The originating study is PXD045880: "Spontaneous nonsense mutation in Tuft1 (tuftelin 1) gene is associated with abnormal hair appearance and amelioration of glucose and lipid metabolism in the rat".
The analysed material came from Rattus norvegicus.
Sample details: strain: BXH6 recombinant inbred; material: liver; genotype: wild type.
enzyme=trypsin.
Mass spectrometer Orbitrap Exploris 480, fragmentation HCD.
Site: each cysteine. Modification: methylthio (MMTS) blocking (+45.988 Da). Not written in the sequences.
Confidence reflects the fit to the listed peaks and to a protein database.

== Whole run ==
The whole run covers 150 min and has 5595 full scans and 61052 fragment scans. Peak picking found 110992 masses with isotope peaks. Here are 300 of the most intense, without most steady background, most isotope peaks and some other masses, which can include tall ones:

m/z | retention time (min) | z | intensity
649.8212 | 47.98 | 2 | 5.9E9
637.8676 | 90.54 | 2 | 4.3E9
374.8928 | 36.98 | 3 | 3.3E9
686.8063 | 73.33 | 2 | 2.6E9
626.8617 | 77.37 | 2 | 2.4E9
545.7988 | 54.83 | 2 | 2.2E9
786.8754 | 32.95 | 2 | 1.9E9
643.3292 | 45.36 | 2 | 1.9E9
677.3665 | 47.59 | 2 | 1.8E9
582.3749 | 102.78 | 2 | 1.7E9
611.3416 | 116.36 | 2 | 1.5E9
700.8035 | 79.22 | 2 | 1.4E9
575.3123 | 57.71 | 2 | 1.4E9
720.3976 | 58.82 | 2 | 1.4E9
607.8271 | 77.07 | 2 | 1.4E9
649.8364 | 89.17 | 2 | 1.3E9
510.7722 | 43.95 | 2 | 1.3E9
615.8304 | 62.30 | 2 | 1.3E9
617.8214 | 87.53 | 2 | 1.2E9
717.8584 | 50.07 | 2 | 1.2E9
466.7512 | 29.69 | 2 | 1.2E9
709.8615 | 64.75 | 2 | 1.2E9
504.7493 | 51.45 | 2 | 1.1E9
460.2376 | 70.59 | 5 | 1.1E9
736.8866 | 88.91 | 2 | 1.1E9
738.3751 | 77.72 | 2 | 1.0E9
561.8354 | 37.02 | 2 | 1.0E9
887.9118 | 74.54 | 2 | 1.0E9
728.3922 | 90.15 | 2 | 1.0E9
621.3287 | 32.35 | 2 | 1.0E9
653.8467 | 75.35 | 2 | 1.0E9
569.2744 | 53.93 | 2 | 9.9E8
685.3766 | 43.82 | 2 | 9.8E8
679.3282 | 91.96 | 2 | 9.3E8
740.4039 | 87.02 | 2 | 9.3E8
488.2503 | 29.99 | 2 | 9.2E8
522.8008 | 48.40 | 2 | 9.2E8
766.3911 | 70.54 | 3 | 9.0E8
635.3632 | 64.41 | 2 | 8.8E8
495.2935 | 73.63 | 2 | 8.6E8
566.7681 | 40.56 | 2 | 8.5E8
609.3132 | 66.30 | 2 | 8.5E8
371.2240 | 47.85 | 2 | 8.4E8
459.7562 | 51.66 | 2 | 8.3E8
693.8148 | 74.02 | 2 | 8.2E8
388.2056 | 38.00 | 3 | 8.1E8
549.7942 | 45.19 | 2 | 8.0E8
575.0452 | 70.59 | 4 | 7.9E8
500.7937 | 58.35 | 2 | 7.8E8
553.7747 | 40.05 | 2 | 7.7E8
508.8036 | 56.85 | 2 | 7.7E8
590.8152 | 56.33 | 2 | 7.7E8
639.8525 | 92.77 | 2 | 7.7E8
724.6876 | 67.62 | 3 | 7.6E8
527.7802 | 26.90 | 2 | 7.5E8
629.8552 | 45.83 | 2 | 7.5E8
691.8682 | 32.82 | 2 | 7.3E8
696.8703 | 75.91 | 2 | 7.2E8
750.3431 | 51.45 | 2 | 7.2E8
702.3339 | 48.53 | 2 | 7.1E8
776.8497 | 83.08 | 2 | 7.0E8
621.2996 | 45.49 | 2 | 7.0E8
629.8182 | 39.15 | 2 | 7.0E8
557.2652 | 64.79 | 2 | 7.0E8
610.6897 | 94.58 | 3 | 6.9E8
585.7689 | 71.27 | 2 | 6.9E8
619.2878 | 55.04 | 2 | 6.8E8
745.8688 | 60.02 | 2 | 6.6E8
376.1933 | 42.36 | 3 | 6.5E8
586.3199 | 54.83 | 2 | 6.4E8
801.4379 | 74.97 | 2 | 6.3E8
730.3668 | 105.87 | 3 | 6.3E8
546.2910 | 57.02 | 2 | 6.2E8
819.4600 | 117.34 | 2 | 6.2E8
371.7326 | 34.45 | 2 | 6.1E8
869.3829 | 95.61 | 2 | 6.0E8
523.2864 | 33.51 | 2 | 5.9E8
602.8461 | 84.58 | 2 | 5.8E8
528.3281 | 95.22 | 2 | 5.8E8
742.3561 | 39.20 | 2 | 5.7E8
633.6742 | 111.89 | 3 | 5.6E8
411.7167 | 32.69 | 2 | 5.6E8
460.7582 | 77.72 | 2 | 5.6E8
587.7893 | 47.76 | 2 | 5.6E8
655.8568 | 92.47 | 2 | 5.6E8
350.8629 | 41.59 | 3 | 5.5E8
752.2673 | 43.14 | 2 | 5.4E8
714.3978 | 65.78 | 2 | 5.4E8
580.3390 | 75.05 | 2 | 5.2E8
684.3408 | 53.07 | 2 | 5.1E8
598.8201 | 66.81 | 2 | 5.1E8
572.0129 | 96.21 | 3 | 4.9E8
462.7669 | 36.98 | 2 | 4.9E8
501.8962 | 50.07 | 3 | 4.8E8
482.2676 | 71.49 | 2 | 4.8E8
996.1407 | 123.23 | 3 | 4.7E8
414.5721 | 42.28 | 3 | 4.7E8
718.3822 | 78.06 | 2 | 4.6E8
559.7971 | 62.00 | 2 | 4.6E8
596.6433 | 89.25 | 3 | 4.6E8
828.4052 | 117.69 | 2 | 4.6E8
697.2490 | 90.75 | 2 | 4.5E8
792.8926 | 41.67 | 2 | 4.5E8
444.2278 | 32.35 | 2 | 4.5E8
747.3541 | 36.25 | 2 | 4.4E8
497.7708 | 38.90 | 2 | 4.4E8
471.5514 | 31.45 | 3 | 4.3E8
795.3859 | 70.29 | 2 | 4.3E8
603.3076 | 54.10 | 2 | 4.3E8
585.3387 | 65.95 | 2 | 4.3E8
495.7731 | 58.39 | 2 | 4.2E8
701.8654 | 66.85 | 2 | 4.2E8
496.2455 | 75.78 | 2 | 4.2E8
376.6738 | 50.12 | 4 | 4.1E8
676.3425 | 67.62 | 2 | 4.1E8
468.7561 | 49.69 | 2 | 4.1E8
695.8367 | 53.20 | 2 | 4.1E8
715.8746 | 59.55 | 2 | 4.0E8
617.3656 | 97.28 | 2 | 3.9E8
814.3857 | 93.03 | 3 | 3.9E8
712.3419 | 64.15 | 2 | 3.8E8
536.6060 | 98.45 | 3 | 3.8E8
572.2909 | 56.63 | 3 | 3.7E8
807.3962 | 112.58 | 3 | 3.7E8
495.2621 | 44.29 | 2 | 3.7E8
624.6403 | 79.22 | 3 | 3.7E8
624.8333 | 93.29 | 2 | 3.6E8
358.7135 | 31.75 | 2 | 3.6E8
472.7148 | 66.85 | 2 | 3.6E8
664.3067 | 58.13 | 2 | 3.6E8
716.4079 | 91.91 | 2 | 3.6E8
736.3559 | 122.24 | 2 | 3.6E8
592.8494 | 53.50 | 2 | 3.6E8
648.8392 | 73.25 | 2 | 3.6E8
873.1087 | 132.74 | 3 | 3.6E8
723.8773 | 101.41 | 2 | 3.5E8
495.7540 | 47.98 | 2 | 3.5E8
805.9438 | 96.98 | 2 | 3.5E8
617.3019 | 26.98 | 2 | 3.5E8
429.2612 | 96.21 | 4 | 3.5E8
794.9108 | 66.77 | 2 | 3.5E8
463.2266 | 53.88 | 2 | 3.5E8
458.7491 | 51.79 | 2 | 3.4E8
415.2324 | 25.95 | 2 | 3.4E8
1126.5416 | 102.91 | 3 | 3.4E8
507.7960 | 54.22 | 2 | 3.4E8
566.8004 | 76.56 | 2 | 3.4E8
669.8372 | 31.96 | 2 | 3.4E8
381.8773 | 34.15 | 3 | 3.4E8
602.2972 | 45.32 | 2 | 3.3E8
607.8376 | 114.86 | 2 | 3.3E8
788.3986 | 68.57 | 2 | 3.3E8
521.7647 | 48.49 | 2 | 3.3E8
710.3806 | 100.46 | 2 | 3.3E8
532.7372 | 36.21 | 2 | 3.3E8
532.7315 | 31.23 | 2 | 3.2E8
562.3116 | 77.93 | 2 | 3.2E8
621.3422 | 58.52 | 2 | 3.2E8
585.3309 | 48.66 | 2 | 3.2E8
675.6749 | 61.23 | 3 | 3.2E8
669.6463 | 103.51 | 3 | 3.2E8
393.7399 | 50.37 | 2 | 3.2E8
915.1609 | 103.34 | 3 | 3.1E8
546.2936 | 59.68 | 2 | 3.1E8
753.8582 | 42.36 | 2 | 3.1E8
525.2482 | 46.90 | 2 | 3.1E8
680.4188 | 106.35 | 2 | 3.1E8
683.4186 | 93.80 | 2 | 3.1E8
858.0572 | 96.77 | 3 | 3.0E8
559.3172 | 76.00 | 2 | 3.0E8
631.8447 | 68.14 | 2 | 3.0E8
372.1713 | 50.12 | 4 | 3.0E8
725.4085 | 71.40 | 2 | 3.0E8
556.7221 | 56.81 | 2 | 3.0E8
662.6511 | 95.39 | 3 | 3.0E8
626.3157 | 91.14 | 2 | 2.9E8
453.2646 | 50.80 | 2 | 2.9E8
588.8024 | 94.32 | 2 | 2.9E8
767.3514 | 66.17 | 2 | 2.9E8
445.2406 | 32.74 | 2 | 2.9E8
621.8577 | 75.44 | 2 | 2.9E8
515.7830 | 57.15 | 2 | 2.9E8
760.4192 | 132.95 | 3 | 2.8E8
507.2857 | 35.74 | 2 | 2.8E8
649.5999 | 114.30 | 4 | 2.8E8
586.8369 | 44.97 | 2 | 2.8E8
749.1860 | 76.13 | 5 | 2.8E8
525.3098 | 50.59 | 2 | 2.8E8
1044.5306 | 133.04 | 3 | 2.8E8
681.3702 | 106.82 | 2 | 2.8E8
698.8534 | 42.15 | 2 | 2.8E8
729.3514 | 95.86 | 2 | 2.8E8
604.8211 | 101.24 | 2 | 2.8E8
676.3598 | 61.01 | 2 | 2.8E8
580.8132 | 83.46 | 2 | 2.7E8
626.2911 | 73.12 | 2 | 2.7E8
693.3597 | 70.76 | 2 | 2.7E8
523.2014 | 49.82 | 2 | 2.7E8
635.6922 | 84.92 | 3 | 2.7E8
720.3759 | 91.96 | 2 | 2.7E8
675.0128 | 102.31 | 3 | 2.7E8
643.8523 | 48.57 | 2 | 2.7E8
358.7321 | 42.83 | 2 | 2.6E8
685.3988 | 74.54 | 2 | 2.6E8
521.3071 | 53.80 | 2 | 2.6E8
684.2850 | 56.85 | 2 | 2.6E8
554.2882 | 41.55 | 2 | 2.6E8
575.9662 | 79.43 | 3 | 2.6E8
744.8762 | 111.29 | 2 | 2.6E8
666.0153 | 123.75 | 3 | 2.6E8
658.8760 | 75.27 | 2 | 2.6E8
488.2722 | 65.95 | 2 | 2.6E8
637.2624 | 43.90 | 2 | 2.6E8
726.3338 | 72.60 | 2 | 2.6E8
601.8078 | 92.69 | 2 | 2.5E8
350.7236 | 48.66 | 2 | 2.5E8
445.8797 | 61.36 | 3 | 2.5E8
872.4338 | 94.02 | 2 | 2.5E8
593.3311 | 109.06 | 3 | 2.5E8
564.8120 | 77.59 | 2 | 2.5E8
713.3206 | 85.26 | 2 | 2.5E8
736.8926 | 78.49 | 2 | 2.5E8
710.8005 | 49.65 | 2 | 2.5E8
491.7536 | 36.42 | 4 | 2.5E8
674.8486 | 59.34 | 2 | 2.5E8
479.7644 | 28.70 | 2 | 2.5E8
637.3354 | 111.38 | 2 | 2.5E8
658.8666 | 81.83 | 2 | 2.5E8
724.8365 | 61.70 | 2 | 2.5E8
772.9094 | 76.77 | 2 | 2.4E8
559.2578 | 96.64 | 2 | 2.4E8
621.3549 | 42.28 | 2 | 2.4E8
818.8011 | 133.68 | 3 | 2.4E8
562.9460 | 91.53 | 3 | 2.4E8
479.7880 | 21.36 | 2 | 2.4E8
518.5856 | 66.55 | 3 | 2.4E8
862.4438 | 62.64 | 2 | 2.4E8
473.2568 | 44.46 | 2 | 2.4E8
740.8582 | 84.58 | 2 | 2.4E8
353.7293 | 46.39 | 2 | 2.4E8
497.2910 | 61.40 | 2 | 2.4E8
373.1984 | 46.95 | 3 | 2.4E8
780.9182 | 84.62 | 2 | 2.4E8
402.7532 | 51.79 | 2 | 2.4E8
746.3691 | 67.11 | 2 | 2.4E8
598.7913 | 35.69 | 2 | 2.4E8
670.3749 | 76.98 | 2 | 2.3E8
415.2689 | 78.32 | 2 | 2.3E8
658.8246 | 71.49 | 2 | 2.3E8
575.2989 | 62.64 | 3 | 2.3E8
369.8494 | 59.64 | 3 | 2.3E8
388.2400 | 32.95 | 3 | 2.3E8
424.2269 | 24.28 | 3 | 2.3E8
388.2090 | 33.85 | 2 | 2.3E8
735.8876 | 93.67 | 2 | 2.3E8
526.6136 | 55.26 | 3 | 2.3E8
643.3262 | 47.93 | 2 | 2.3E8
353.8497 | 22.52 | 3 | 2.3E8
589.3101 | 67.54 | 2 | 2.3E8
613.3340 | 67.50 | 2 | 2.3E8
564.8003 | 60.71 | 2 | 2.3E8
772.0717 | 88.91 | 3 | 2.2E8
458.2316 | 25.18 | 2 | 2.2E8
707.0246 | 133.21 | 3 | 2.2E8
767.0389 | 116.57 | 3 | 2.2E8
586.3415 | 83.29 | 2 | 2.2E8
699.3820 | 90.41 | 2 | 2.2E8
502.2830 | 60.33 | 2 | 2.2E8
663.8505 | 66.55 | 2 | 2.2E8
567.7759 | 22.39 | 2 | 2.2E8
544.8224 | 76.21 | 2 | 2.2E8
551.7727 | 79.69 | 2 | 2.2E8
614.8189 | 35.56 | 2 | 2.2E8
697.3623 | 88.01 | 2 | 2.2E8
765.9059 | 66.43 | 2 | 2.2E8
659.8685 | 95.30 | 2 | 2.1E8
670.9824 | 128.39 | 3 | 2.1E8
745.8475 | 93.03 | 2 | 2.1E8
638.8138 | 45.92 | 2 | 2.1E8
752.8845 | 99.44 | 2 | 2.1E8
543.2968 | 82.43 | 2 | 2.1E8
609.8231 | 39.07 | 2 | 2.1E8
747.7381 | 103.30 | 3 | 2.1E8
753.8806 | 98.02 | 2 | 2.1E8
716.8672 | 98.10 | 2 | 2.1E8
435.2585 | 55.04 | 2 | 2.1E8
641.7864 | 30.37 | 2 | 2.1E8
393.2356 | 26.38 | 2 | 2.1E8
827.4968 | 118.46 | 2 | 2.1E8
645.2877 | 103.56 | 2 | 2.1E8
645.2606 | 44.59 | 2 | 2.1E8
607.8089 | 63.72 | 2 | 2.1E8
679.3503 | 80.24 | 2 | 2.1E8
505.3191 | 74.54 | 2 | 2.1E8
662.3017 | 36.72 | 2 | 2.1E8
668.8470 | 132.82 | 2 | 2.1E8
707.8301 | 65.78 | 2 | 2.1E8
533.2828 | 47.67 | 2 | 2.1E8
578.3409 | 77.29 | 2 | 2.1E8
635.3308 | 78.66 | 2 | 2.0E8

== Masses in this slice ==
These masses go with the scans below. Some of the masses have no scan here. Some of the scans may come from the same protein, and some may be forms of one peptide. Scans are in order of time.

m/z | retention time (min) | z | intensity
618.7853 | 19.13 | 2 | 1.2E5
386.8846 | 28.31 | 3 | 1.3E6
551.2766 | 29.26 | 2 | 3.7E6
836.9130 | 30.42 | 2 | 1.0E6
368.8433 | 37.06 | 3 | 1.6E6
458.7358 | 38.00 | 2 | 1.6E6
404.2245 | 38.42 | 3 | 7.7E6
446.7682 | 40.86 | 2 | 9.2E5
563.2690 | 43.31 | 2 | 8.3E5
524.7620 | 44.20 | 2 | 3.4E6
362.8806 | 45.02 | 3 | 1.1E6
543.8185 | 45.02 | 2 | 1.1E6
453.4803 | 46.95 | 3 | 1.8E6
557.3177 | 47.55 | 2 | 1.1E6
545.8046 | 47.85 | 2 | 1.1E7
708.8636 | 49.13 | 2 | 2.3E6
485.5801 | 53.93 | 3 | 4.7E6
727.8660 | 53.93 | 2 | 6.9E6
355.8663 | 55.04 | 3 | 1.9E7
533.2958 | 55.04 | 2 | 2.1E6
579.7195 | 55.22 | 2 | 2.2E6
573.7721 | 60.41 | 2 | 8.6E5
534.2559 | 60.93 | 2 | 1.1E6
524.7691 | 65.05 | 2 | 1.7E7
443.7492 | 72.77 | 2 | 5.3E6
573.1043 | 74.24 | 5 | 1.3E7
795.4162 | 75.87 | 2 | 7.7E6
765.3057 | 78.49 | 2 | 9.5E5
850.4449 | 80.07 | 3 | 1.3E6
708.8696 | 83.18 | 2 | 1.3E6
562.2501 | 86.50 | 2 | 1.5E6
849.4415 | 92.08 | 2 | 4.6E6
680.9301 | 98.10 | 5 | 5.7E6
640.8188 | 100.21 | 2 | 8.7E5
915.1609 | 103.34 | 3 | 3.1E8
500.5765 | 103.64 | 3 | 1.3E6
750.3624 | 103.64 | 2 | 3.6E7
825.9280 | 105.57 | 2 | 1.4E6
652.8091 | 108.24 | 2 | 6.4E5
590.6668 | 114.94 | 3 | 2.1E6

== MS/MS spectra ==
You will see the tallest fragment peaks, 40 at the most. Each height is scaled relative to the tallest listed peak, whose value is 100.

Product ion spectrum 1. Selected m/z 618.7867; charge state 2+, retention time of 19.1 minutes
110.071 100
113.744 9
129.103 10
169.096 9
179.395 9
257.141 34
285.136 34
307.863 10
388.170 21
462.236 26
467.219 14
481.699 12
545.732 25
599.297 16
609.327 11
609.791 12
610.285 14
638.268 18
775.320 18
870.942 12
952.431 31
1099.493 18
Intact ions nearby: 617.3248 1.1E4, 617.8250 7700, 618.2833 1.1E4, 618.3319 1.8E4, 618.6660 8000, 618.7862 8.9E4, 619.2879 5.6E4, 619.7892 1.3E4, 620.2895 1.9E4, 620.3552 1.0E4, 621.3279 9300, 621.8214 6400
Matched peaks:
110.071,imm. H
129.103,y1-H2O
257.141,a2
285.136,b2
388.170,b6²⁺
462.236,y3
545.732,b8²⁺
599.297,y4
638.268,b5
775.320,b6
952.431,y7
1099.493,y8
Interpretation: HFSEHHWEK
Reliability: 98%

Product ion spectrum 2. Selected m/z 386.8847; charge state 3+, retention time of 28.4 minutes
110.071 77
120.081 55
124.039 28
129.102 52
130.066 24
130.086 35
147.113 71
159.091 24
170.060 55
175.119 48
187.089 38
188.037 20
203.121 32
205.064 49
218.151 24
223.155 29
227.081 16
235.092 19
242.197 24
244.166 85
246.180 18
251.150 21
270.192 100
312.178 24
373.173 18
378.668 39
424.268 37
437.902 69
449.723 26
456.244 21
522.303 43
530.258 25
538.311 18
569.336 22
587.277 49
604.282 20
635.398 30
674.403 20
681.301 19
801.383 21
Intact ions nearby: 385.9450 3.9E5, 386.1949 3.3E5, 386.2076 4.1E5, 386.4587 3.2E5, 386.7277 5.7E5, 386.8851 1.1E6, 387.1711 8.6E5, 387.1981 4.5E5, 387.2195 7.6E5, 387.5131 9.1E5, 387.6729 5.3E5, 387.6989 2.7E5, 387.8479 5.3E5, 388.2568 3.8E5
Matched peaks:
120.081,imm. F
129.102,y1-H2O
130.086,y1-NH3
147.113,y1
175.119,b3-H2O²⁺
242.197,a2
246.180,y2
270.192,b2
424.268,b4
538.311,b5
Interpretation: RIPGNNNFVK
Reliability: 99%

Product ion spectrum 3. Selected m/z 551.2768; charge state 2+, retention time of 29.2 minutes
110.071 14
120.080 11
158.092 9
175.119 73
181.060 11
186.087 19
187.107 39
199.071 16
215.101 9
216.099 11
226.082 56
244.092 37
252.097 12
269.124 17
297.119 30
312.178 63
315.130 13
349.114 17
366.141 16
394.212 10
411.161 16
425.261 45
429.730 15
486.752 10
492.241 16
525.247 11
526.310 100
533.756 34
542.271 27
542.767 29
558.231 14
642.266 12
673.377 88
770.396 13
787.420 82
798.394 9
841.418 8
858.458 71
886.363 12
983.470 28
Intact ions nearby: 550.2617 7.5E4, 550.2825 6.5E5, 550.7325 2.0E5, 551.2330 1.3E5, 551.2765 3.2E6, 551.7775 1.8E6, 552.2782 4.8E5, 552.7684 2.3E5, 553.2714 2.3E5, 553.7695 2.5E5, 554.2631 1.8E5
Matched peaks:
110.071,imm. H
120.080,imm. F
158.092,y1-NH3
175.119,y1
186.087,internal NA
216.099,a2
226.082,b2-H2O
244.092,b2
297.119,b3-H2O
312.178,y2
315.130,b3
394.212,y6²⁺
411.161,b4-H2O
425.261,y3
429.730,y7²⁺
486.752,y8²⁺
526.310,y4
542.271,prec-H2O²⁺
542.767,prec-NH3²⁺
558.231,b5-H2O
673.377,y5
770.396,y6-NH3
787.420,y6
858.458,y7
Interpretation: ENANFTIHR
Reliability: 99%

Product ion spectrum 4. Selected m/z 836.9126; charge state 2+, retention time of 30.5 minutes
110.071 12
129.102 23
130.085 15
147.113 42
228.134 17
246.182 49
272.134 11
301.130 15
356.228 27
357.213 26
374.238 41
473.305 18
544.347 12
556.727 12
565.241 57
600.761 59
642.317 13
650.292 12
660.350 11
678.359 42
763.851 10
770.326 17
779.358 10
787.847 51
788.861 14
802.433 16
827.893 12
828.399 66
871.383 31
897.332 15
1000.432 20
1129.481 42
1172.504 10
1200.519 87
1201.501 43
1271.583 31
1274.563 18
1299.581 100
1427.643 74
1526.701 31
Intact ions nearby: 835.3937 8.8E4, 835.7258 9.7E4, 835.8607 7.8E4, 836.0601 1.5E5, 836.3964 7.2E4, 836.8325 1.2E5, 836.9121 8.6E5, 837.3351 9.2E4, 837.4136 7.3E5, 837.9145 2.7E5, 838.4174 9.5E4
Matched peaks:
129.102,y1-H2O
130.085,y1-NH3
147.113,y1
228.134,internal VQ
246.182,y2
272.134,b2
356.228,y3-H2O
357.213,y3-NH3
374.238,y3
473.305,y4
544.347,y5
556.727,b9-NH3²⁺
565.241,b9²⁺
600.761,b10²⁺
642.317,b5
650.292,b11²⁺
763.851,b13²⁺
802.433,y7
827.893,prec-H2O²⁺
828.399,prec-NH3²⁺
871.383,b7
1000.432,b8
1129.481,b9
1200.519,b10
1271.583,y11-NH3
1299.581,b11
1427.643,b12
1526.701,b13
Interpretation: RDIQENDEEAVQVK
Reliability: 99%

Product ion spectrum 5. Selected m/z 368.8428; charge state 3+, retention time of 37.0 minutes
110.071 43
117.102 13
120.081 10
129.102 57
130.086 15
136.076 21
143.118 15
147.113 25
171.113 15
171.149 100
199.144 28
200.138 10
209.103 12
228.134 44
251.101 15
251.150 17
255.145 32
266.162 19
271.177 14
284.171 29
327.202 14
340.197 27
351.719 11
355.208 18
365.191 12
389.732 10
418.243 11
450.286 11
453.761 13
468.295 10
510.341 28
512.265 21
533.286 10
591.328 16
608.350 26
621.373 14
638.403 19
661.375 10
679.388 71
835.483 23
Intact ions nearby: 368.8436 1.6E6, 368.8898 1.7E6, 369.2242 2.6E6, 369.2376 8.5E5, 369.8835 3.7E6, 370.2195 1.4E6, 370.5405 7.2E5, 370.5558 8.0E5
Matched peaks:
120.081,imm. F
136.076,imm. Y
450.286,y3
Interpretation: YRCDAKFR
Reliability: 60%

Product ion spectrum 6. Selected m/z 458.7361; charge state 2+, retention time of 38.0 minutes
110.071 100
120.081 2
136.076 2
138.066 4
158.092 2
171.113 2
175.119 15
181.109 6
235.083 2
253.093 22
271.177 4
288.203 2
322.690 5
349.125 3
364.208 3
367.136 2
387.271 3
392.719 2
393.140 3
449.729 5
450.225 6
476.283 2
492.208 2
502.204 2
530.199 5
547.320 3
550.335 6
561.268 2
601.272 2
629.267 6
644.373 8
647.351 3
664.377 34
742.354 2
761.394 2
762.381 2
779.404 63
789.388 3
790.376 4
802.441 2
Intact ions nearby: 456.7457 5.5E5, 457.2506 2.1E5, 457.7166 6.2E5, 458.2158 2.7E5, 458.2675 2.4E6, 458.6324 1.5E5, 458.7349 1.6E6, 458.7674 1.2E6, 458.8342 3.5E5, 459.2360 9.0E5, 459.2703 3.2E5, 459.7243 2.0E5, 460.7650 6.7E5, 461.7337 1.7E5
Matched peaks:
110.071,imm. H
158.092,y1-NH3
175.119,y1
387.271,y3
393.140,internal SRC
449.729,prec-H2O²⁺
450.225,prec-NH3²⁺
502.204,a4
530.199,b4
742.354,b6
761.394,y6-H2O
762.381,y6-NH3
779.404,y6
Interpretation: HSRCIVR
Reliability: 40%
Could also be: HSRCVIR, 30%

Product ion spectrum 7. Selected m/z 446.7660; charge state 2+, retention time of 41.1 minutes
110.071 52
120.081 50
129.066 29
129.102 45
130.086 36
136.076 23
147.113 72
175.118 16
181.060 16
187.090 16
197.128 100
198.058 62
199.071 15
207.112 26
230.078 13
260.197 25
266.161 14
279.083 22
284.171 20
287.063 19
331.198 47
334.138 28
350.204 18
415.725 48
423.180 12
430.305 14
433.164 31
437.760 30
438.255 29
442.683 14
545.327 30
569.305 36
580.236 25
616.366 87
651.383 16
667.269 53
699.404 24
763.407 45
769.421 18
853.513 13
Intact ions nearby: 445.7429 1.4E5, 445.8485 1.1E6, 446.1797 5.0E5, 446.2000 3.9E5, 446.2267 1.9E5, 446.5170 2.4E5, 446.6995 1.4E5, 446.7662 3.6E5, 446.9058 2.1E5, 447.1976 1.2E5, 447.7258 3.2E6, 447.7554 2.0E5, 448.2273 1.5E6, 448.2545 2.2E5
Matched peaks:
129.102,y1-H2O
130.086,y1-NH3
136.076,imm. Y
147.113,y1
260.197,y2
437.760,prec-H2O²⁺
438.255,prec-NH3²⁺
651.383,y5
Interpretation: QLLDYLK
Reliability: 75%

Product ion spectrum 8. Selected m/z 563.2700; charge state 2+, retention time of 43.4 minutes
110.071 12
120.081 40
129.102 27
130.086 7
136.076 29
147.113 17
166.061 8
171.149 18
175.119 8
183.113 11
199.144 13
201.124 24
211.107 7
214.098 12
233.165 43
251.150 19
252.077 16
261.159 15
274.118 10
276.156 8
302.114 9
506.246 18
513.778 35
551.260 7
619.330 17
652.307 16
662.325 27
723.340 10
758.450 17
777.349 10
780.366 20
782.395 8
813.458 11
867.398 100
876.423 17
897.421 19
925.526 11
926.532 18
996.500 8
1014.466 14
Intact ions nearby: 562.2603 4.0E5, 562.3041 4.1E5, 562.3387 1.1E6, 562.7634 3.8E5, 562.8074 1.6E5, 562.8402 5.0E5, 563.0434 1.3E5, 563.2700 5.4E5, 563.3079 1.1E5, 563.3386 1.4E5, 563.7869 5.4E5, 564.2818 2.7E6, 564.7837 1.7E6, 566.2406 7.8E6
Matched peaks:
129.102,y1-H2O
130.086,y1-NH3
136.076,imm. Y
147.113,y1
201.124,a2
211.107,b2-H2O
276.156,y2
506.246,y4
619.330,y5
782.395,y6
897.421,y7
Interpretation: EVDYLTEEK
Reliability: 99%

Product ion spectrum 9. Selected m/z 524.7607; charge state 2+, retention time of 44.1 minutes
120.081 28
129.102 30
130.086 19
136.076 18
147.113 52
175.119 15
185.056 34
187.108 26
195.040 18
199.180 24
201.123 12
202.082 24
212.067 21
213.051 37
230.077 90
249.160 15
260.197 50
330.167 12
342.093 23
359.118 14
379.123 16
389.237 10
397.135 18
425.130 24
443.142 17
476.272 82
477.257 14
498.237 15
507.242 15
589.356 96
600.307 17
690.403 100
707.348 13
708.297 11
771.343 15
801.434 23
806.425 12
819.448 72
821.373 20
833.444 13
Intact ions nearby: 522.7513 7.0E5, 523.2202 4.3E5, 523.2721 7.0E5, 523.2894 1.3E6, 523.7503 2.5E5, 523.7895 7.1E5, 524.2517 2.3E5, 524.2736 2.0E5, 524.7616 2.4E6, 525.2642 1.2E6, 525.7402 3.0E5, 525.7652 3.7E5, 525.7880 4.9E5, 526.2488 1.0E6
Matched peaks:
129.102,y1-H2O
130.086,y1-NH3
147.113,y1
201.123,internal LS
202.082,a2
212.067,b2-H2O
213.051,b2-NH3
230.077,b2
260.197,y2
330.167,internal LSE
342.093,b3-NH3
359.118,b3
389.237,y3
443.142,b4-NH3
476.272,y4
589.356,y5
690.403,y6
801.434,y7-H2O
819.448,y7
Interpretation: DNETLSELK
Reliability: 99%

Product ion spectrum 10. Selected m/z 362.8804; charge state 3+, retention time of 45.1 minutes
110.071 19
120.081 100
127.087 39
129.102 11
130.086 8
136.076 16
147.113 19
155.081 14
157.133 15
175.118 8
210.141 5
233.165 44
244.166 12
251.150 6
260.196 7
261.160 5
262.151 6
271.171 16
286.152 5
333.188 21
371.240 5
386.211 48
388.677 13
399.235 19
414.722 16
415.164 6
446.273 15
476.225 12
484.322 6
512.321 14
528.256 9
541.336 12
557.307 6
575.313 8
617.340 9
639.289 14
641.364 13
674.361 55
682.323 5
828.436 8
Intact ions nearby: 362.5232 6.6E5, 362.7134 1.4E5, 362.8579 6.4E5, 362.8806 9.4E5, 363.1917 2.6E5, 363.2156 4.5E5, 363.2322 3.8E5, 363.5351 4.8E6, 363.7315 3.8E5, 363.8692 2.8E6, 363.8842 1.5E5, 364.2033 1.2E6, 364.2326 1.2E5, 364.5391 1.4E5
Matched peaks:
175.118,y1
262.151,y2
286.152,b2
333.188,y3
371.240,a3
399.235,b3
446.273,y4
484.322,a4
512.321,b4
557.307,y5-H2O
575.313,y5
641.364,b5
Interpretation: RELLELASR
Reliability: 99%

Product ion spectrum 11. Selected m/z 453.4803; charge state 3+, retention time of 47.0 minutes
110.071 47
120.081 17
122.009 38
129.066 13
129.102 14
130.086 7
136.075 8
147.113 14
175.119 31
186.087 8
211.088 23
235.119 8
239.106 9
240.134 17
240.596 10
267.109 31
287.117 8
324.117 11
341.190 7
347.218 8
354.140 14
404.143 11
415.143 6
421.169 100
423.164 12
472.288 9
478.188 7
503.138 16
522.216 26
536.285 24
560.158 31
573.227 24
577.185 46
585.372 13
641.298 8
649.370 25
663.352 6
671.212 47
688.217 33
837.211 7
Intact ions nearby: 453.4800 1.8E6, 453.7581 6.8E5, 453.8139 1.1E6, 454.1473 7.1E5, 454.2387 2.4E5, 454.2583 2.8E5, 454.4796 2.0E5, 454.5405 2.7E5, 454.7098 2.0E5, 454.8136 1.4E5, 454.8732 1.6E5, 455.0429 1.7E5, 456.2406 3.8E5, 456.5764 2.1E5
Matched peaks:
110.071,imm. H
175.119,y1
186.087,internal GQ
211.088,y3²⁺
267.109,b2
324.117,y2
354.140,b3
404.143,y3-NH3
421.169,y3
503.138,b4
522.216,y4
560.158,b5
671.212,y5
688.217,b6
837.211,b7
Interpretation: HESCGQCTPCR
Reliability: 99%

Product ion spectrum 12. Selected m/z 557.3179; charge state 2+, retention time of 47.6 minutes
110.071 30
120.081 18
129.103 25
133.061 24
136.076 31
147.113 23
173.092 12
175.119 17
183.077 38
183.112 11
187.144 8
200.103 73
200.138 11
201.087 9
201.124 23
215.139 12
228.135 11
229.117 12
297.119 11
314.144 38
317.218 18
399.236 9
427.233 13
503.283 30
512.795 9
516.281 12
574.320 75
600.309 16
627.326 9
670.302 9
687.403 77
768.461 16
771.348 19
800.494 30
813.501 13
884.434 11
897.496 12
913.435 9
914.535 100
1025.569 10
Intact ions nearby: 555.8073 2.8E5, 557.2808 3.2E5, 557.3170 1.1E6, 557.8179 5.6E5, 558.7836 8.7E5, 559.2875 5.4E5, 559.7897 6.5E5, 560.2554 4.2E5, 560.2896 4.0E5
Matched peaks:
129.103,y1-H2O
147.113,y1
183.077,b2-NH3
200.103,b2
200.138,internal NL-CO
228.135,internal NL
297.119,b3-NH3
314.144,b3
317.218,y3
399.236,a4
427.233,b4
503.283,y5
512.795,y10-H2O²⁺
574.320,y6
687.403,y7
800.494,y8
897.496,y9-NH3
914.535,y9
1025.569,y10-NH3
Interpretation: AQNLIAGEGLK
Reliability: 99%

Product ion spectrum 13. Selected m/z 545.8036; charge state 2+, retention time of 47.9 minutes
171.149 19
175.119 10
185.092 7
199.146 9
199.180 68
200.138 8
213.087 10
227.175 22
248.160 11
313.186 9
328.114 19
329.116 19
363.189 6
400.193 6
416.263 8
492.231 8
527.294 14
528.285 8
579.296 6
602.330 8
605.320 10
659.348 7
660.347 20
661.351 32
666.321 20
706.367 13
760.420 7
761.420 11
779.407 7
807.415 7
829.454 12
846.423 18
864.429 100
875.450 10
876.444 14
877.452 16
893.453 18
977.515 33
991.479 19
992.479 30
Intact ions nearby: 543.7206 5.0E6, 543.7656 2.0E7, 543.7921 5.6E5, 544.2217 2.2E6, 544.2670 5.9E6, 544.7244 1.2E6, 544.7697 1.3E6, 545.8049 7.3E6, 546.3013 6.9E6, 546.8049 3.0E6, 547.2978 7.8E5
Matched peaks:
199.180,a2
227.175,b2
248.160,y2
363.189,y3
492.231,y4
605.320,y5
706.367,y6
807.415,y7
846.423,y8-H2O
864.429,y8
977.515,y9
Interpretation: ILGTTLEDTK
Reliability: 99%

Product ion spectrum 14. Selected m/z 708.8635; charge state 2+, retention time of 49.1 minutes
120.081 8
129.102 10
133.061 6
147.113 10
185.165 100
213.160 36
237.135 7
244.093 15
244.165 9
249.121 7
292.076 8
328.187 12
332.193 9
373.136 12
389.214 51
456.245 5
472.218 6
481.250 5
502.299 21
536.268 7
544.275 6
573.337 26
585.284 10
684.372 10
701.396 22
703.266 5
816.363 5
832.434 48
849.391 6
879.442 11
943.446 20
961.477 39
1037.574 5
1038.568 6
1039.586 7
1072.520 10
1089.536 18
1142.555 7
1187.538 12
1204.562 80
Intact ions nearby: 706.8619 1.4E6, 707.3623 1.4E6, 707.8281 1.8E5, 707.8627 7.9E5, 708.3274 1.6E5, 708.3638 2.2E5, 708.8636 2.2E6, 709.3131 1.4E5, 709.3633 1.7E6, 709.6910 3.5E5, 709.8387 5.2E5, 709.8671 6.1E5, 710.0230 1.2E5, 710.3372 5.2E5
Matched peaks:
129.102,y1-H2O
147.113,y1
185.165,a2
213.160,b2
244.093,internal DQ
328.187,b3
332.193,y3
373.136,internal DQE
389.214,y4
456.245,b4
502.299,y5
536.268,y10-H2O²⁺
573.337,y6
585.284,b5
684.372,y7-NH3
701.396,y7
832.434,y8
961.477,y9
1089.536,y10
1142.555,b11
1187.538,y11-NH3
1204.562,y11
Interpretation: VIDQEMQAIGGQK
Reliability: 99%

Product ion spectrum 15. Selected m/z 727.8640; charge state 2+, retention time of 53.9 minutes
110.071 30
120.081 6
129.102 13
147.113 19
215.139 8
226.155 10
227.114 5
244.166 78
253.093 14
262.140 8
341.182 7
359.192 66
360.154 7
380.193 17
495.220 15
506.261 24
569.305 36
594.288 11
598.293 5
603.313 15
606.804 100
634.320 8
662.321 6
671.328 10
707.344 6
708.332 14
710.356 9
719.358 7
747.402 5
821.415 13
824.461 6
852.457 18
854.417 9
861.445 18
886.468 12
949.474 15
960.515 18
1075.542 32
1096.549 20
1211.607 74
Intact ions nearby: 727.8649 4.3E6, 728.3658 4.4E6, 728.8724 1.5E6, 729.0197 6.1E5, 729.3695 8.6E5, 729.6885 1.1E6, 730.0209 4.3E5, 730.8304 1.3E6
Matched peaks:
110.071,imm. H
120.081,imm. F
129.102,y1-H2O
147.113,y1
215.139,a2
253.093,internal HD
262.140,y2
341.182,y3-H2O
359.192,y3
360.154,internal FPD
380.193,b3
495.220,b4
506.261,y4
594.288,b5
598.293,y10-NH3²⁺
606.804,y10²⁺
634.320,y5
662.321,y11-H2O²⁺
671.328,y11²⁺
708.332,b6
719.358,prec-NH3²⁺
747.402,y6
821.415,b7
861.445,y7
949.474,b8
960.515,y8
1075.542,y9
1096.549,b9
Interpretation: LEHDVNIQFPDK
Reliability: 90%
Likely also present: SRPIDPSVPFDPK (2+), giving y2 244.166, b5 569.305, y5 603.313, b8 852.457, y8 886.468, b11 1211.607

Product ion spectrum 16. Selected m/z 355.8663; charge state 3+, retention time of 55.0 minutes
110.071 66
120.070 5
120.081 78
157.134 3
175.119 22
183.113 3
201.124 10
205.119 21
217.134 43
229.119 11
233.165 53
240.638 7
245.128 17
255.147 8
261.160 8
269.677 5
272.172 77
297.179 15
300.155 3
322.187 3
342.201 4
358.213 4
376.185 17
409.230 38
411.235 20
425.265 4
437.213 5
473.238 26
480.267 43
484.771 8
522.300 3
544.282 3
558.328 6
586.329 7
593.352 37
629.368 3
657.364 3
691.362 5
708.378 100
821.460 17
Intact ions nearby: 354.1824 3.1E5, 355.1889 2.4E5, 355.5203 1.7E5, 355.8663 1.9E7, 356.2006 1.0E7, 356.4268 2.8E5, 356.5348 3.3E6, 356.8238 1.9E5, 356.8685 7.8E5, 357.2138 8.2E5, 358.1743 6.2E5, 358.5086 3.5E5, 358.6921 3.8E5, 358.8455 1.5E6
Matched peaks:
110.071,imm. H
120.081,imm. F
175.119,y1
201.124,internal LD-CO
205.119,y3²⁺
217.134,a2
229.119,internal LD
233.165,internal FL-CO
240.638,y4²⁺
245.128,b2
255.147,y2-NH3
261.160,internal FL
272.172,y2
297.179,y5²⁺
300.155,internal DLA
322.187,internal LAH
342.201,internal LDL
358.213,b3
376.185,internal FLD
409.230,y3
411.235,y7²⁺
437.213,internal DLAH
473.238,b4
480.267,y4
484.771,y8²⁺
558.328,a5
586.329,b5
593.352,y5
629.368,a6
657.364,b6
708.378,y6
821.460,y7
Interpretation: PFLDLAHPR
Reliability: 90%

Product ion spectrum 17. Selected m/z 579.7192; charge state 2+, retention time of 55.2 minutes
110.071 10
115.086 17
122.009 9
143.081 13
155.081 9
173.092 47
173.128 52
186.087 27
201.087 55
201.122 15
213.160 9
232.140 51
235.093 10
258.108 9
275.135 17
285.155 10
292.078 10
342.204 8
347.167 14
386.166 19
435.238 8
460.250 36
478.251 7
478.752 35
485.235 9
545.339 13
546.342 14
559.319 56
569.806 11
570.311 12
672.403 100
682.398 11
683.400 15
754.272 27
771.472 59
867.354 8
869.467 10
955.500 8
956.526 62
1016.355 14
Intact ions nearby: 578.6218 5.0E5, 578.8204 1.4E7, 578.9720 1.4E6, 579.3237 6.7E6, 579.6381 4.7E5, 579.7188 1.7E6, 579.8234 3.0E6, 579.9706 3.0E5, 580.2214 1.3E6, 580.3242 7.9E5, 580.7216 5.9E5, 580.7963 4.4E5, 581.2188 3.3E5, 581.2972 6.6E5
Matched peaks:
115.086,a2
143.081,b2
292.078,b3
754.272,y6
867.354,y7
1016.355,y8
Interpretation: AACICAEEEK
Reliability: 90%
Likely also present: AEGQVLVLDGR (2+), giving b2 201.087, y2 232.140, b3 258.108, y3 347.167, b4 386.166, y4 460.250, b5 485.235, y5 559.319, y6 672.403, y7 771.472

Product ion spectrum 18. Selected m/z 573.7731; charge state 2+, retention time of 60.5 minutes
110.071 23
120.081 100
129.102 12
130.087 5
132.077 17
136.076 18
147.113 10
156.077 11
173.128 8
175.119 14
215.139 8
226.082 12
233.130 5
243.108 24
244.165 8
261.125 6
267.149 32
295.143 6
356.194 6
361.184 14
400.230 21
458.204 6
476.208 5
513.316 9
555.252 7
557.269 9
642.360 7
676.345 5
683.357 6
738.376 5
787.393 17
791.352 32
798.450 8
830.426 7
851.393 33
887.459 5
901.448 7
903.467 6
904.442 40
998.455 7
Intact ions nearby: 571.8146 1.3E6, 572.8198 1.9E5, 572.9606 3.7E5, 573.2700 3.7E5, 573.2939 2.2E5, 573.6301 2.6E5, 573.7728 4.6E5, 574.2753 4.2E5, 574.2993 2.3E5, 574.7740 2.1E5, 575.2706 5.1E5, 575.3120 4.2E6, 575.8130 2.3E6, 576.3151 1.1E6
Matched peaks:
175.119,y1
226.082,b2-NH3
243.108,b2
356.194,b3
400.230,y3
513.316,y4
642.360,y5
791.352,y6
904.442,y7
Interpretation: NQLCEIPQR
Reliability: 99%

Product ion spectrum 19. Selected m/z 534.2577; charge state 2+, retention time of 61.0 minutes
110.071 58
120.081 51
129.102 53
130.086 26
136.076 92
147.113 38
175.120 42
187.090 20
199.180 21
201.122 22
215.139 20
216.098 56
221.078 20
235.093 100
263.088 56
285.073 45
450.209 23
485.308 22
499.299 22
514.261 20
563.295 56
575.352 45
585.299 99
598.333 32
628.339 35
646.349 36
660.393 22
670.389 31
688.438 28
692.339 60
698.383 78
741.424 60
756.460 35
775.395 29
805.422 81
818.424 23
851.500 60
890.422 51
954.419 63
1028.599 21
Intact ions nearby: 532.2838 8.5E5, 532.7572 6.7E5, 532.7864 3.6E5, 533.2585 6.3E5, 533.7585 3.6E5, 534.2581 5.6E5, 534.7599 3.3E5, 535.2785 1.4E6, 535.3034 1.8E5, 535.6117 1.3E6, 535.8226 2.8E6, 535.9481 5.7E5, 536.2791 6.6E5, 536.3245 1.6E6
Matched peaks:
175.120,y1
235.093,a2
263.088,b2
450.209,y3
499.299,y4-CH4SO
563.295,y4
628.339,y5-CH4SO
692.339,y5
741.424,y6-CH4SO
805.422,y6
890.422,y7-CH4SO
954.419,y7
Interpretation: ICLEIM(ox)QR
Reliability: 99%

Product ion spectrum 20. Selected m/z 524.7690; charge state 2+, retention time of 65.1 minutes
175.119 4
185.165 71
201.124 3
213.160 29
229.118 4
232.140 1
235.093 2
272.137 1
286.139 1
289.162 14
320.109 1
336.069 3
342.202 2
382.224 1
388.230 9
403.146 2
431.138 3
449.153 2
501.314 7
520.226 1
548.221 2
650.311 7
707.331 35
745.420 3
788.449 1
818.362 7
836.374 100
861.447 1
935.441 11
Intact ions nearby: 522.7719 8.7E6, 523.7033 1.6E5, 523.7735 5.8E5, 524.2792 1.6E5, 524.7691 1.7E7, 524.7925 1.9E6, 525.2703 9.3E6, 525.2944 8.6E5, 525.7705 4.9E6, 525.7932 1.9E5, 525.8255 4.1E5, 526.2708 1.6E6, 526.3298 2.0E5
Matched peaks:
175.119,y1
185.165,a2
201.124,internal VE-CO
213.160,b2
229.118,internal VE
232.140,y2
272.137,y3-NH3
286.139,internal VEG
289.162,y3
320.109,internal GCL
336.069,internal EGC
342.202,b3
388.230,y4
449.153,internal EGCL
501.314,y5
520.226,a5
548.221,b5
650.311,y6
707.331,y7
818.362,y8-H2O
836.374,y8
935.441,y9
Interpretation: LVEGCLVGGR
Reliability: 99%

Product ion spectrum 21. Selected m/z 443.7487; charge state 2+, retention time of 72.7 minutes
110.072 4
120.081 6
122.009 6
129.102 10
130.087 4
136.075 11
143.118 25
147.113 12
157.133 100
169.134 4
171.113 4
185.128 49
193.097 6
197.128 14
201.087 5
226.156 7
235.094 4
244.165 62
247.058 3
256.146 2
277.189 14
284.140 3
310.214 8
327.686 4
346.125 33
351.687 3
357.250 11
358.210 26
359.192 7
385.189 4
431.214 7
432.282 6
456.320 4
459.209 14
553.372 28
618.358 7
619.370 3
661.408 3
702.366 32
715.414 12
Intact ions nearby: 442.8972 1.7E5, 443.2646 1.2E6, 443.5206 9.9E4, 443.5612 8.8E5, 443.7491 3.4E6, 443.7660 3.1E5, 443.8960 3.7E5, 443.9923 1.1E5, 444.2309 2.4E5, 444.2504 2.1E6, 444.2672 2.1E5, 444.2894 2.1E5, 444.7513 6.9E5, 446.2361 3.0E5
Matched peaks:
129.102,y1-H2O
130.087,y1-NH3
147.113,y1
157.133,a2
169.134,internal PV-CO
185.128,b2
197.128,internal PV
226.156,y2-H2O
244.165,y2
247.058,internal CP
277.189,y5²⁺
310.214,internal PVI
346.125,internal CPV
351.687,y6²⁺
357.250,y3
456.320,y4
459.209,internal LCPV
553.372,y5
702.366,y6
Interpretation: ALCPVIPK
Reliability: 99%

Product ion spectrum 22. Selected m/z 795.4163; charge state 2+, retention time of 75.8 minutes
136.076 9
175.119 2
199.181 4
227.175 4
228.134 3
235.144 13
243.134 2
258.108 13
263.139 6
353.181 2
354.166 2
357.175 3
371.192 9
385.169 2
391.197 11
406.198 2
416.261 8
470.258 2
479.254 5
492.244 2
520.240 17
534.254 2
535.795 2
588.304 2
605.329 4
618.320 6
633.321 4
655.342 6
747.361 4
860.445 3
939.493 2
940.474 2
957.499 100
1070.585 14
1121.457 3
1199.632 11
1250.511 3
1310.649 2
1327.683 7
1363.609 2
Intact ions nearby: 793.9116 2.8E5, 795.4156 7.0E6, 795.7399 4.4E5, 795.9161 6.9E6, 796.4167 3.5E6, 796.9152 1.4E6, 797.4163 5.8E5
Matched peaks:
136.076,imm. Y
175.119,y1
228.134,internal VQ
235.144,a2
243.134,internal EL
258.108,internal QE
263.139,b2
353.181,internal QEL-H2O
357.175,internal VQE
371.192,internal QEL
391.197,b3
416.261,y4
470.258,internal VQEL
479.254,y9²⁺
492.244,a4
520.240,b4
535.795,y10²⁺
605.329,a5
618.320,y6
633.321,b5
655.342,y12-H2O²⁺
747.361,y7
860.445,y8
939.493,y9-H2O
940.474,y9-NH3
957.499,y9
1070.585,y10
1199.632,y11
1310.649,y12-NH3
1327.683,y12
Interpretation: YVQELPLESDGALR
Reliability: 99%

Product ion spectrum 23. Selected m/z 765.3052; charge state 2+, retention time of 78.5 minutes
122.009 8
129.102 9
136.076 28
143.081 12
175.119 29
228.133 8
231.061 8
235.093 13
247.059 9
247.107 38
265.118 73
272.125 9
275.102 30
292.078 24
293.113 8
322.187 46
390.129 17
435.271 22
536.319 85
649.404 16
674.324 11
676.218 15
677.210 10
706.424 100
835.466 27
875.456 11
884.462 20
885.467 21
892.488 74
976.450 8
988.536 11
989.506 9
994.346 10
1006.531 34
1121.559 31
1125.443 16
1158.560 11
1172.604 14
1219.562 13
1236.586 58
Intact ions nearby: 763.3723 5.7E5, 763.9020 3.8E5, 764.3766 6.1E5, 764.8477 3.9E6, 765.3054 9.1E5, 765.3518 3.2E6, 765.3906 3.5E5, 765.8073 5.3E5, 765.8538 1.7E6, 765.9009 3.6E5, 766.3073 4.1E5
Compared with scan 17, the neutral mass is about 371.17 Da heavier. The peaks in common include that scan's b2 and b3. Shifted by that mass: scan 17's y6 to 1125.443 (y9 here).
Matched peaks:
143.081,b2
292.078,b3
976.450,y8
1125.443,y9
Interpretation: AACICAEEEKEEL
Reliability: 90%

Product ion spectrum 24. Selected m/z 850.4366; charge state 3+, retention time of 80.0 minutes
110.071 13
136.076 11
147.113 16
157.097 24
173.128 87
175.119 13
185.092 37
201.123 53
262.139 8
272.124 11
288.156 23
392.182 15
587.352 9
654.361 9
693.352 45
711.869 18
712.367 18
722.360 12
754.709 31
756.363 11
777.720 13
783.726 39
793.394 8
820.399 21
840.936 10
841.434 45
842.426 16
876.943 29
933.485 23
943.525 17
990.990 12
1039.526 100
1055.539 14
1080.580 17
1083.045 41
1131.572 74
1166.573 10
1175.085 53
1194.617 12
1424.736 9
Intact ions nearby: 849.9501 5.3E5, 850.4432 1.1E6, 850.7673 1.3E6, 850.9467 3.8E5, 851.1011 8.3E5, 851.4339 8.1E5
Matched peaks:
147.113,y1
157.097,internal SP-CO
173.128,a2
185.092,internal SP
201.123,b2
262.139,y2
272.124,internal SPS
288.156,b3
712.367,y13²⁺
783.726,y22³⁺
820.399,y15²⁺
876.943,y16²⁺
933.485,y17²⁺
990.990,y18²⁺
1039.526,y19²⁺
1055.539,y10
1083.045,y20²⁺
1131.572,y21²⁺
1166.573,y22-NH3²⁺
1175.085,y22²⁺
Interpretation: SISPSPDILTDRPDSGPPLNVEDK
Reliability: 99%

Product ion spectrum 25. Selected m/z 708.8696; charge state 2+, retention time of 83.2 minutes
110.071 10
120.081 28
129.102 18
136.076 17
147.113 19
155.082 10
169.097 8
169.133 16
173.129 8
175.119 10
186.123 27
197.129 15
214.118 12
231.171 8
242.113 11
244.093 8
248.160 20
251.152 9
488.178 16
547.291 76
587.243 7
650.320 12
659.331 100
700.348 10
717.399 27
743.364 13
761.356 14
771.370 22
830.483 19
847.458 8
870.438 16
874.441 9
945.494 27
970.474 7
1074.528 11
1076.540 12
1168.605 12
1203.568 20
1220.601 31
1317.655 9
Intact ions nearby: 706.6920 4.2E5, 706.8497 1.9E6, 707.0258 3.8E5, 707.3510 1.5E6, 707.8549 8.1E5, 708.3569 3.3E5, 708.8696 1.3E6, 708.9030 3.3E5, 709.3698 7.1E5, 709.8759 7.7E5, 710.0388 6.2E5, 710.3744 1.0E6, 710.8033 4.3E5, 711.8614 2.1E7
Matched peaks:
129.102,y1-H2O
147.113,y1
155.082,internal PG
169.097,internal PA
169.133,a2
197.129,b2
242.113,internal PGS
248.160,y2
488.178,internal PGSMD
547.291,y5
650.320,y13-H2O²⁺
659.331,y13²⁺
700.348,prec-NH3²⁺
717.399,y7
830.483,y8
870.438,b9
1076.540,y10
1203.568,y12-NH3
1220.601,y12
1317.655,y13
Interpretation: VPGSMDLGIPAMTK
Reliability: 99%

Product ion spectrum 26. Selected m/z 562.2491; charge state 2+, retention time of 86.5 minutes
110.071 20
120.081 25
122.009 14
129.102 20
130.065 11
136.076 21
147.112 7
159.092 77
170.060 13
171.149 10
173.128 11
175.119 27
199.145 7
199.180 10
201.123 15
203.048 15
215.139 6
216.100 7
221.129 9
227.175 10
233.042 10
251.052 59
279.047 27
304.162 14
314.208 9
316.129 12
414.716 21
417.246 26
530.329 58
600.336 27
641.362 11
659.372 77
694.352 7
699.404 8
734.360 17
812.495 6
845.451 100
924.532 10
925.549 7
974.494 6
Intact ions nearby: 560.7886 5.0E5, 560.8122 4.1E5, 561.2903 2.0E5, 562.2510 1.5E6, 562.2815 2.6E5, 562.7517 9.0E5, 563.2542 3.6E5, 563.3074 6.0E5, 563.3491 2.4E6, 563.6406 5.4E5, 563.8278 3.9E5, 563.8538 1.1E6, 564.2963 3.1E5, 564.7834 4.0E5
Matched peaks:
122.009,a1
159.092,imm. W
175.119,y1
199.180,internal LL-CO
227.175,internal LL
251.052,a2
279.047,b2
304.162,y2
316.129,internal EW
414.716,y6-NH3²⁺
417.246,y3
530.329,y4
641.362,y5-H2O
659.372,y5
845.451,y6
974.494,y7
Interpretation: CEWELLER
Reliability: 99%

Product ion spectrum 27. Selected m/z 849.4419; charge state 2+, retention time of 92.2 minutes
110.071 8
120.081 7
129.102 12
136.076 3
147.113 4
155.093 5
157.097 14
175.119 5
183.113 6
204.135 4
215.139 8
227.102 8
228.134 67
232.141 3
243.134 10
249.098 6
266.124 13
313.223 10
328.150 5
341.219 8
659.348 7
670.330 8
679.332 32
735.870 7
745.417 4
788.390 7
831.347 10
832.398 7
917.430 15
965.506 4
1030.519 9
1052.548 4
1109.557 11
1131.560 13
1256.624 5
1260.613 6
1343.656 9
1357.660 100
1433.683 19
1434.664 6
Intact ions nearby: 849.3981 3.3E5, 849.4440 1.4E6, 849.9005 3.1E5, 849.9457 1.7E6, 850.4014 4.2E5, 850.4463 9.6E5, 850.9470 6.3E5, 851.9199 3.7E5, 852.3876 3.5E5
Matched peaks:
129.102,a2
157.097,b2
175.119,y1
215.139,internal TI
227.102,internal PE
228.134,b3
232.141,y2
313.223,a4
328.150,internal PET
341.219,b4
659.348,y6
670.330,y12-H2O²⁺
679.332,y12²⁺
735.870,y13²⁺
788.390,y7
917.430,y8
1030.519,y9
1131.560,y10
1260.613,y11
1357.660,y12
Interpretation: GVALPETIEEAENLGR
Reliability: 99%
Likely also present: EIISFGSGYGGNSLLGK (2+), giving y1 147.113, y2 204.135, b2 243.134, y8 745.417, y10 965.506, y12 1109.557, y13 1256.624, y14 1343.656

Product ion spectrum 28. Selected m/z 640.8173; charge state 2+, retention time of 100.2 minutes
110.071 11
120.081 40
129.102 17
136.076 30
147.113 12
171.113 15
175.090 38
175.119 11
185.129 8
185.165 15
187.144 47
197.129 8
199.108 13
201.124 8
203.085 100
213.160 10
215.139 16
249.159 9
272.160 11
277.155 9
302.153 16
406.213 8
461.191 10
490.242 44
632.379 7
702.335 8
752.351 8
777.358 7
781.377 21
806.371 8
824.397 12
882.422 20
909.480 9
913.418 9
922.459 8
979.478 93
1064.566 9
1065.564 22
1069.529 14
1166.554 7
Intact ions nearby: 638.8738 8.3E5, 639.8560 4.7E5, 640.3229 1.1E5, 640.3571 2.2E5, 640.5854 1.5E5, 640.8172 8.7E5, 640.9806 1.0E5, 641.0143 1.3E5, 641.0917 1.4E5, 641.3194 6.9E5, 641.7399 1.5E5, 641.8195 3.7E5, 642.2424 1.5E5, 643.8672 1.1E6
Matched peaks:
129.102,y1-H2O
147.113,y1
171.113,internal AV
175.090,a2
197.129,internal VP
199.108,internal PT
203.085,b2
302.153,b3
406.213,y3
461.191,internal PTCL
490.242,y8²⁺
632.379,y5
702.335,internal PTCLLQ
781.377,y6
882.422,y7
979.478,y8
Interpretation: MAVPTCLLQMK
Reliability: 99%

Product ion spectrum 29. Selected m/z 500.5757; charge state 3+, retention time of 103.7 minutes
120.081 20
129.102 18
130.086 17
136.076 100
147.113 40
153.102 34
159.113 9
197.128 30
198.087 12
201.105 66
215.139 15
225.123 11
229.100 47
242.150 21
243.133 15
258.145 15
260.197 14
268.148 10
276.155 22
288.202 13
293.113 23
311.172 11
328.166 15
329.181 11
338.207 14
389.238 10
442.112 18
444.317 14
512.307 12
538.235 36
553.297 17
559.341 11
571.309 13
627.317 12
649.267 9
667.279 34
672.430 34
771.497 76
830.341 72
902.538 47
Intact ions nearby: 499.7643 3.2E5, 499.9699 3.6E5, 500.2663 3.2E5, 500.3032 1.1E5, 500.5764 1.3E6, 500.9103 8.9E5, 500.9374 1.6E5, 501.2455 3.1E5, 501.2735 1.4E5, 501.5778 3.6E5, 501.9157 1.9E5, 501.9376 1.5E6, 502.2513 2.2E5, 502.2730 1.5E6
Matched peaks:
129.102,y1-H2O
130.086,y1-NH3
136.076,imm. Y
147.113,y1
215.139,a2
225.123,b2-H2O
242.150,internal LQ
243.133,b2
258.145,y2-H2O
276.155,y2
293.113,internal YE
311.172,internal LQS-H2O
329.181,internal LQS
338.207,b3-H2O
389.238,y3
442.112,internal YEC
538.235,y4
553.297,b5-H2O
571.309,b5
649.267,y5-H2O
667.279,y5
830.341,y6
Interpretation: EILQSVYECIEK
Reliability: 99%

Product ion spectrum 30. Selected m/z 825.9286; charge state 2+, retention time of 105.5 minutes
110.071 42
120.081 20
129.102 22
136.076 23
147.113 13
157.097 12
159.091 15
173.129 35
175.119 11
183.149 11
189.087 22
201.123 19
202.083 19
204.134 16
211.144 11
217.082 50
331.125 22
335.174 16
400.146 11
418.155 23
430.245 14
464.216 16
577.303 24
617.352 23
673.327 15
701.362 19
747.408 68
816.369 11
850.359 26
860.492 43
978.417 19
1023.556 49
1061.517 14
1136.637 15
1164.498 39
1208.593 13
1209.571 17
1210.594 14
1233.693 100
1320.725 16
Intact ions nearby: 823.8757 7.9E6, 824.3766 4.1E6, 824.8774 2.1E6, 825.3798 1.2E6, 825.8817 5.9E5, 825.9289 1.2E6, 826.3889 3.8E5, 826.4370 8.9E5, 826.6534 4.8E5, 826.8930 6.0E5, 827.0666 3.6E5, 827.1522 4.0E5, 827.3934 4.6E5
Matched peaks:
129.102,y1-H2O
136.076,imm. Y
147.113,y1
183.149,internal PL-CO
189.087,a2
202.083,internal NS
204.134,y2
211.144,internal PL
217.082,b2
331.125,b3
335.174,y3
400.146,b4-H2O
418.155,b4
464.216,y4
577.303,y5
617.352,y11²⁺
747.408,y7
860.492,y8
1023.556,y9
1136.637,y10
1233.693,y11
1320.725,y12
Interpretation: SENSPLYIGILEMGK
Reliability: 99%

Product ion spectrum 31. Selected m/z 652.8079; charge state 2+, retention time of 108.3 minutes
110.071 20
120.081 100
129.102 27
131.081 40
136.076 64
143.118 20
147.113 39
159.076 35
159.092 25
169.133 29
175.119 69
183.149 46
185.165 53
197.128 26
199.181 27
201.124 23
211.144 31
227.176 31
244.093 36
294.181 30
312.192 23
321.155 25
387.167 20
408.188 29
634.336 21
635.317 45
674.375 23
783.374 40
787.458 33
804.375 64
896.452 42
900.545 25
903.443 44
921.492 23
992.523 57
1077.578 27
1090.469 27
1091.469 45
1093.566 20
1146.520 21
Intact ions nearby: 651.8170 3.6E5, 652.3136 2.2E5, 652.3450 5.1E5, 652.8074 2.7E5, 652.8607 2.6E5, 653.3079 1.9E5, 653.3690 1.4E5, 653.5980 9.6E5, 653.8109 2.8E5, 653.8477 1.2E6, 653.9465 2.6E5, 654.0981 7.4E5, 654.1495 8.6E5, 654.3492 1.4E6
Matched peaks:
120.081,imm. F
129.102,y1-H2O
131.081,a2
147.113,y1
159.076,b2
294.181,y2
804.375,y6
903.443,y7
1146.520,y9
Interpretation: SADQVCTFLFK
Reliability: 99%

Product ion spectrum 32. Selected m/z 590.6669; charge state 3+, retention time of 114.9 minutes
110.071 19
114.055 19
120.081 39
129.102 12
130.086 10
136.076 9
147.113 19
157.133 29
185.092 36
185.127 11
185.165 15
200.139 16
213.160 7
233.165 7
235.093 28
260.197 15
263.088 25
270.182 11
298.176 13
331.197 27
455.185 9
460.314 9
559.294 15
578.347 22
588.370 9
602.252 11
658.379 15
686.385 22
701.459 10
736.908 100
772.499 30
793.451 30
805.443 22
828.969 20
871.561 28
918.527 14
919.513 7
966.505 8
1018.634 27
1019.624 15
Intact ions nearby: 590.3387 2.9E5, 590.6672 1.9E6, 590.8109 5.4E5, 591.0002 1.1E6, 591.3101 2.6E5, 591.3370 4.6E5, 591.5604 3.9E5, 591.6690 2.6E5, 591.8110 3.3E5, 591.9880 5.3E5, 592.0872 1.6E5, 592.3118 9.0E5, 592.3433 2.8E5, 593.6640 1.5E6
Matched peaks:
110.071,imm. H
114.055,b1
120.081,imm. F
129.102,y1-H2O
130.086,y1-NH3
147.113,y1
157.133,internal AL-CO
185.092,b2
185.127,internal AL
260.197,y2
270.182,a3
298.176,b3
455.185,internal TSEH
460.314,y4
578.347,y10²⁺
588.370,y5
686.385,y12²⁺
701.459,y6
736.908,y13²⁺
772.499,y7
793.451,y14²⁺
828.969,y15²⁺
871.561,y8
1018.634,y9
Interpretation: (ac)-AALTSEHFVALQSLLK
Reliability: 99%

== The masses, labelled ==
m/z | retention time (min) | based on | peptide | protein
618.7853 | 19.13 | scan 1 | HFSEHHWEK | Sec16b
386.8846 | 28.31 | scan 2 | RIPGNNNFVK | Gk
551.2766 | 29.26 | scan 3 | ENANFTIHR | Vwa5a
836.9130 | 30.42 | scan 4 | RDIQENDEEAVQVK | Psmd11
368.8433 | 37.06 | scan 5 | YRCDAKFR (uncertain) | Pla2g12b, if the peptide is right
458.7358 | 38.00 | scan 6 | HSRCIVR (only a guess) | Pars2, if the peptide is right
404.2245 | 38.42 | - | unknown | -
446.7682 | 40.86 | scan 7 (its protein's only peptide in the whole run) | QLLDYLK (uncertain) | Ccdc183, if the peptide is right (rests on one peptide)
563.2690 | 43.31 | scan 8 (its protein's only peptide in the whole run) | EVDYLTEEK | Ube3a (rests on one peptide)
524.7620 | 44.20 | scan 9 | DNETLSELK | Tmod3
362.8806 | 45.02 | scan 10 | RELLELASR | Hdlbp
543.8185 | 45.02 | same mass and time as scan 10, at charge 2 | RELLELASR | Hdlbp
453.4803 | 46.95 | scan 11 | HESCGQCTPCR | Ndufv1
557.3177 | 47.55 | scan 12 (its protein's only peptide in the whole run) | AQNLIAGEGLK | Mx1 (rests on one peptide)
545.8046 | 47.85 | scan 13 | ILGTTLEDTK | Vwa5a
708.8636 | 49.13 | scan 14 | VIDQEMQAIGGQK | Pars2
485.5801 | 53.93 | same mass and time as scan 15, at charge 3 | LEHDVNIQFPDK | Hdlbp
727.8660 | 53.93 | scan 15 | LEHDVNIQFPDK | Hdlbp
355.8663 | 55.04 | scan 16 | PFLDLAHPR | -
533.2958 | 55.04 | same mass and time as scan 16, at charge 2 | PFLDLAHPR | -
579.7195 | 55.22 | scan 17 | AACICAEEEK | Pla2g12b
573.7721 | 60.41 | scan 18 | NQLCEIPQR | Lrrc40
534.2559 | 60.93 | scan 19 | ICLEIM(ox)QR | Hdlbp
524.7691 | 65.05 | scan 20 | LVEGCLVGGR | Ndufv1
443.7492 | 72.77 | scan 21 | ALCPVIPK | Pnpt1
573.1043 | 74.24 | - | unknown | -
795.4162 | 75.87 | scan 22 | YVQELPLESDGALR | Vwa5a
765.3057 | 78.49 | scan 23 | AACICAEEEKEEL | Pla2g12b
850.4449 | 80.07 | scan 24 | SISPSPDILTDRPDSGPPLNVEDK | Pnpla8
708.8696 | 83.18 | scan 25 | VPGSMDLGIPAMTK | Pla2g12b
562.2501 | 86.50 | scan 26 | CEWELLER | Vwa5a
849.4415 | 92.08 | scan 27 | GVALPETIEEAENLGR | Slc22a1
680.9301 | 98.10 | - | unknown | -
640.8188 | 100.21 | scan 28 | MAVPTCLLQMK | Commd9
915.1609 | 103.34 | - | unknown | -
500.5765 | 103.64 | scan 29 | EILQSVYECIEK | Gk
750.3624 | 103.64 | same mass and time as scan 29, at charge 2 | EILQSVYECIEK | Gk
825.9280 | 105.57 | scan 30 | SENSPLYIGILEMGK | Slco1a1
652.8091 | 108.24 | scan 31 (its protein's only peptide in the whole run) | SADQVCTFLFK | Rnf113a2 (rests on one peptide)
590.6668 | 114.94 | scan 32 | (ac)-AALTSEHFVALQSLLK | Commd9

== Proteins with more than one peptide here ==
- Scans 2 and 29: 2 peptides of Glycerol kinase (Gk, Q63060). These scans cover residues 59-70 and 129-138 of its 559 residues.
- Scans 3, 13, 22 and 26: 4 peptides of von Willebrand factor A domain-containing protein 5A (Vwa5a, Q75WE7). These scans cover residues 129-142, 539-547, 713-722 and 753-760 of its 822 residues.
- Scans 10, 15 and 19: 3 peptides of Vigilin (Hdlbp, Q9Z1A6). These scans cover residues 103-110, 495-503 and 1080-1091 of its 1268 residues.
- Scans 11 and 20: 2 peptides of NADH dehydrogenase [ubiquinone] flavoprotein 1, mitochondrial (Ndufv1, A0A8I6ALF5). These scans cover residues 138-147 and 376-386 of its 464 residues.
- Scans 17, 23 and 25: 3 peptides of Similar to phospholipase A2, group XIIB, isoform CRA_c (Pla2g12b, A6K3U7). These scans cover residues 97-110 and 208-220 of its 220 residues. Scan 5 may belong here too.
- Scans 28 and 32: 2 peptides of COMM domain containing 9 (Commd9, A0ABK0LAQ1). These scans cover residues 2-17 and 142-152 of its 210 residues.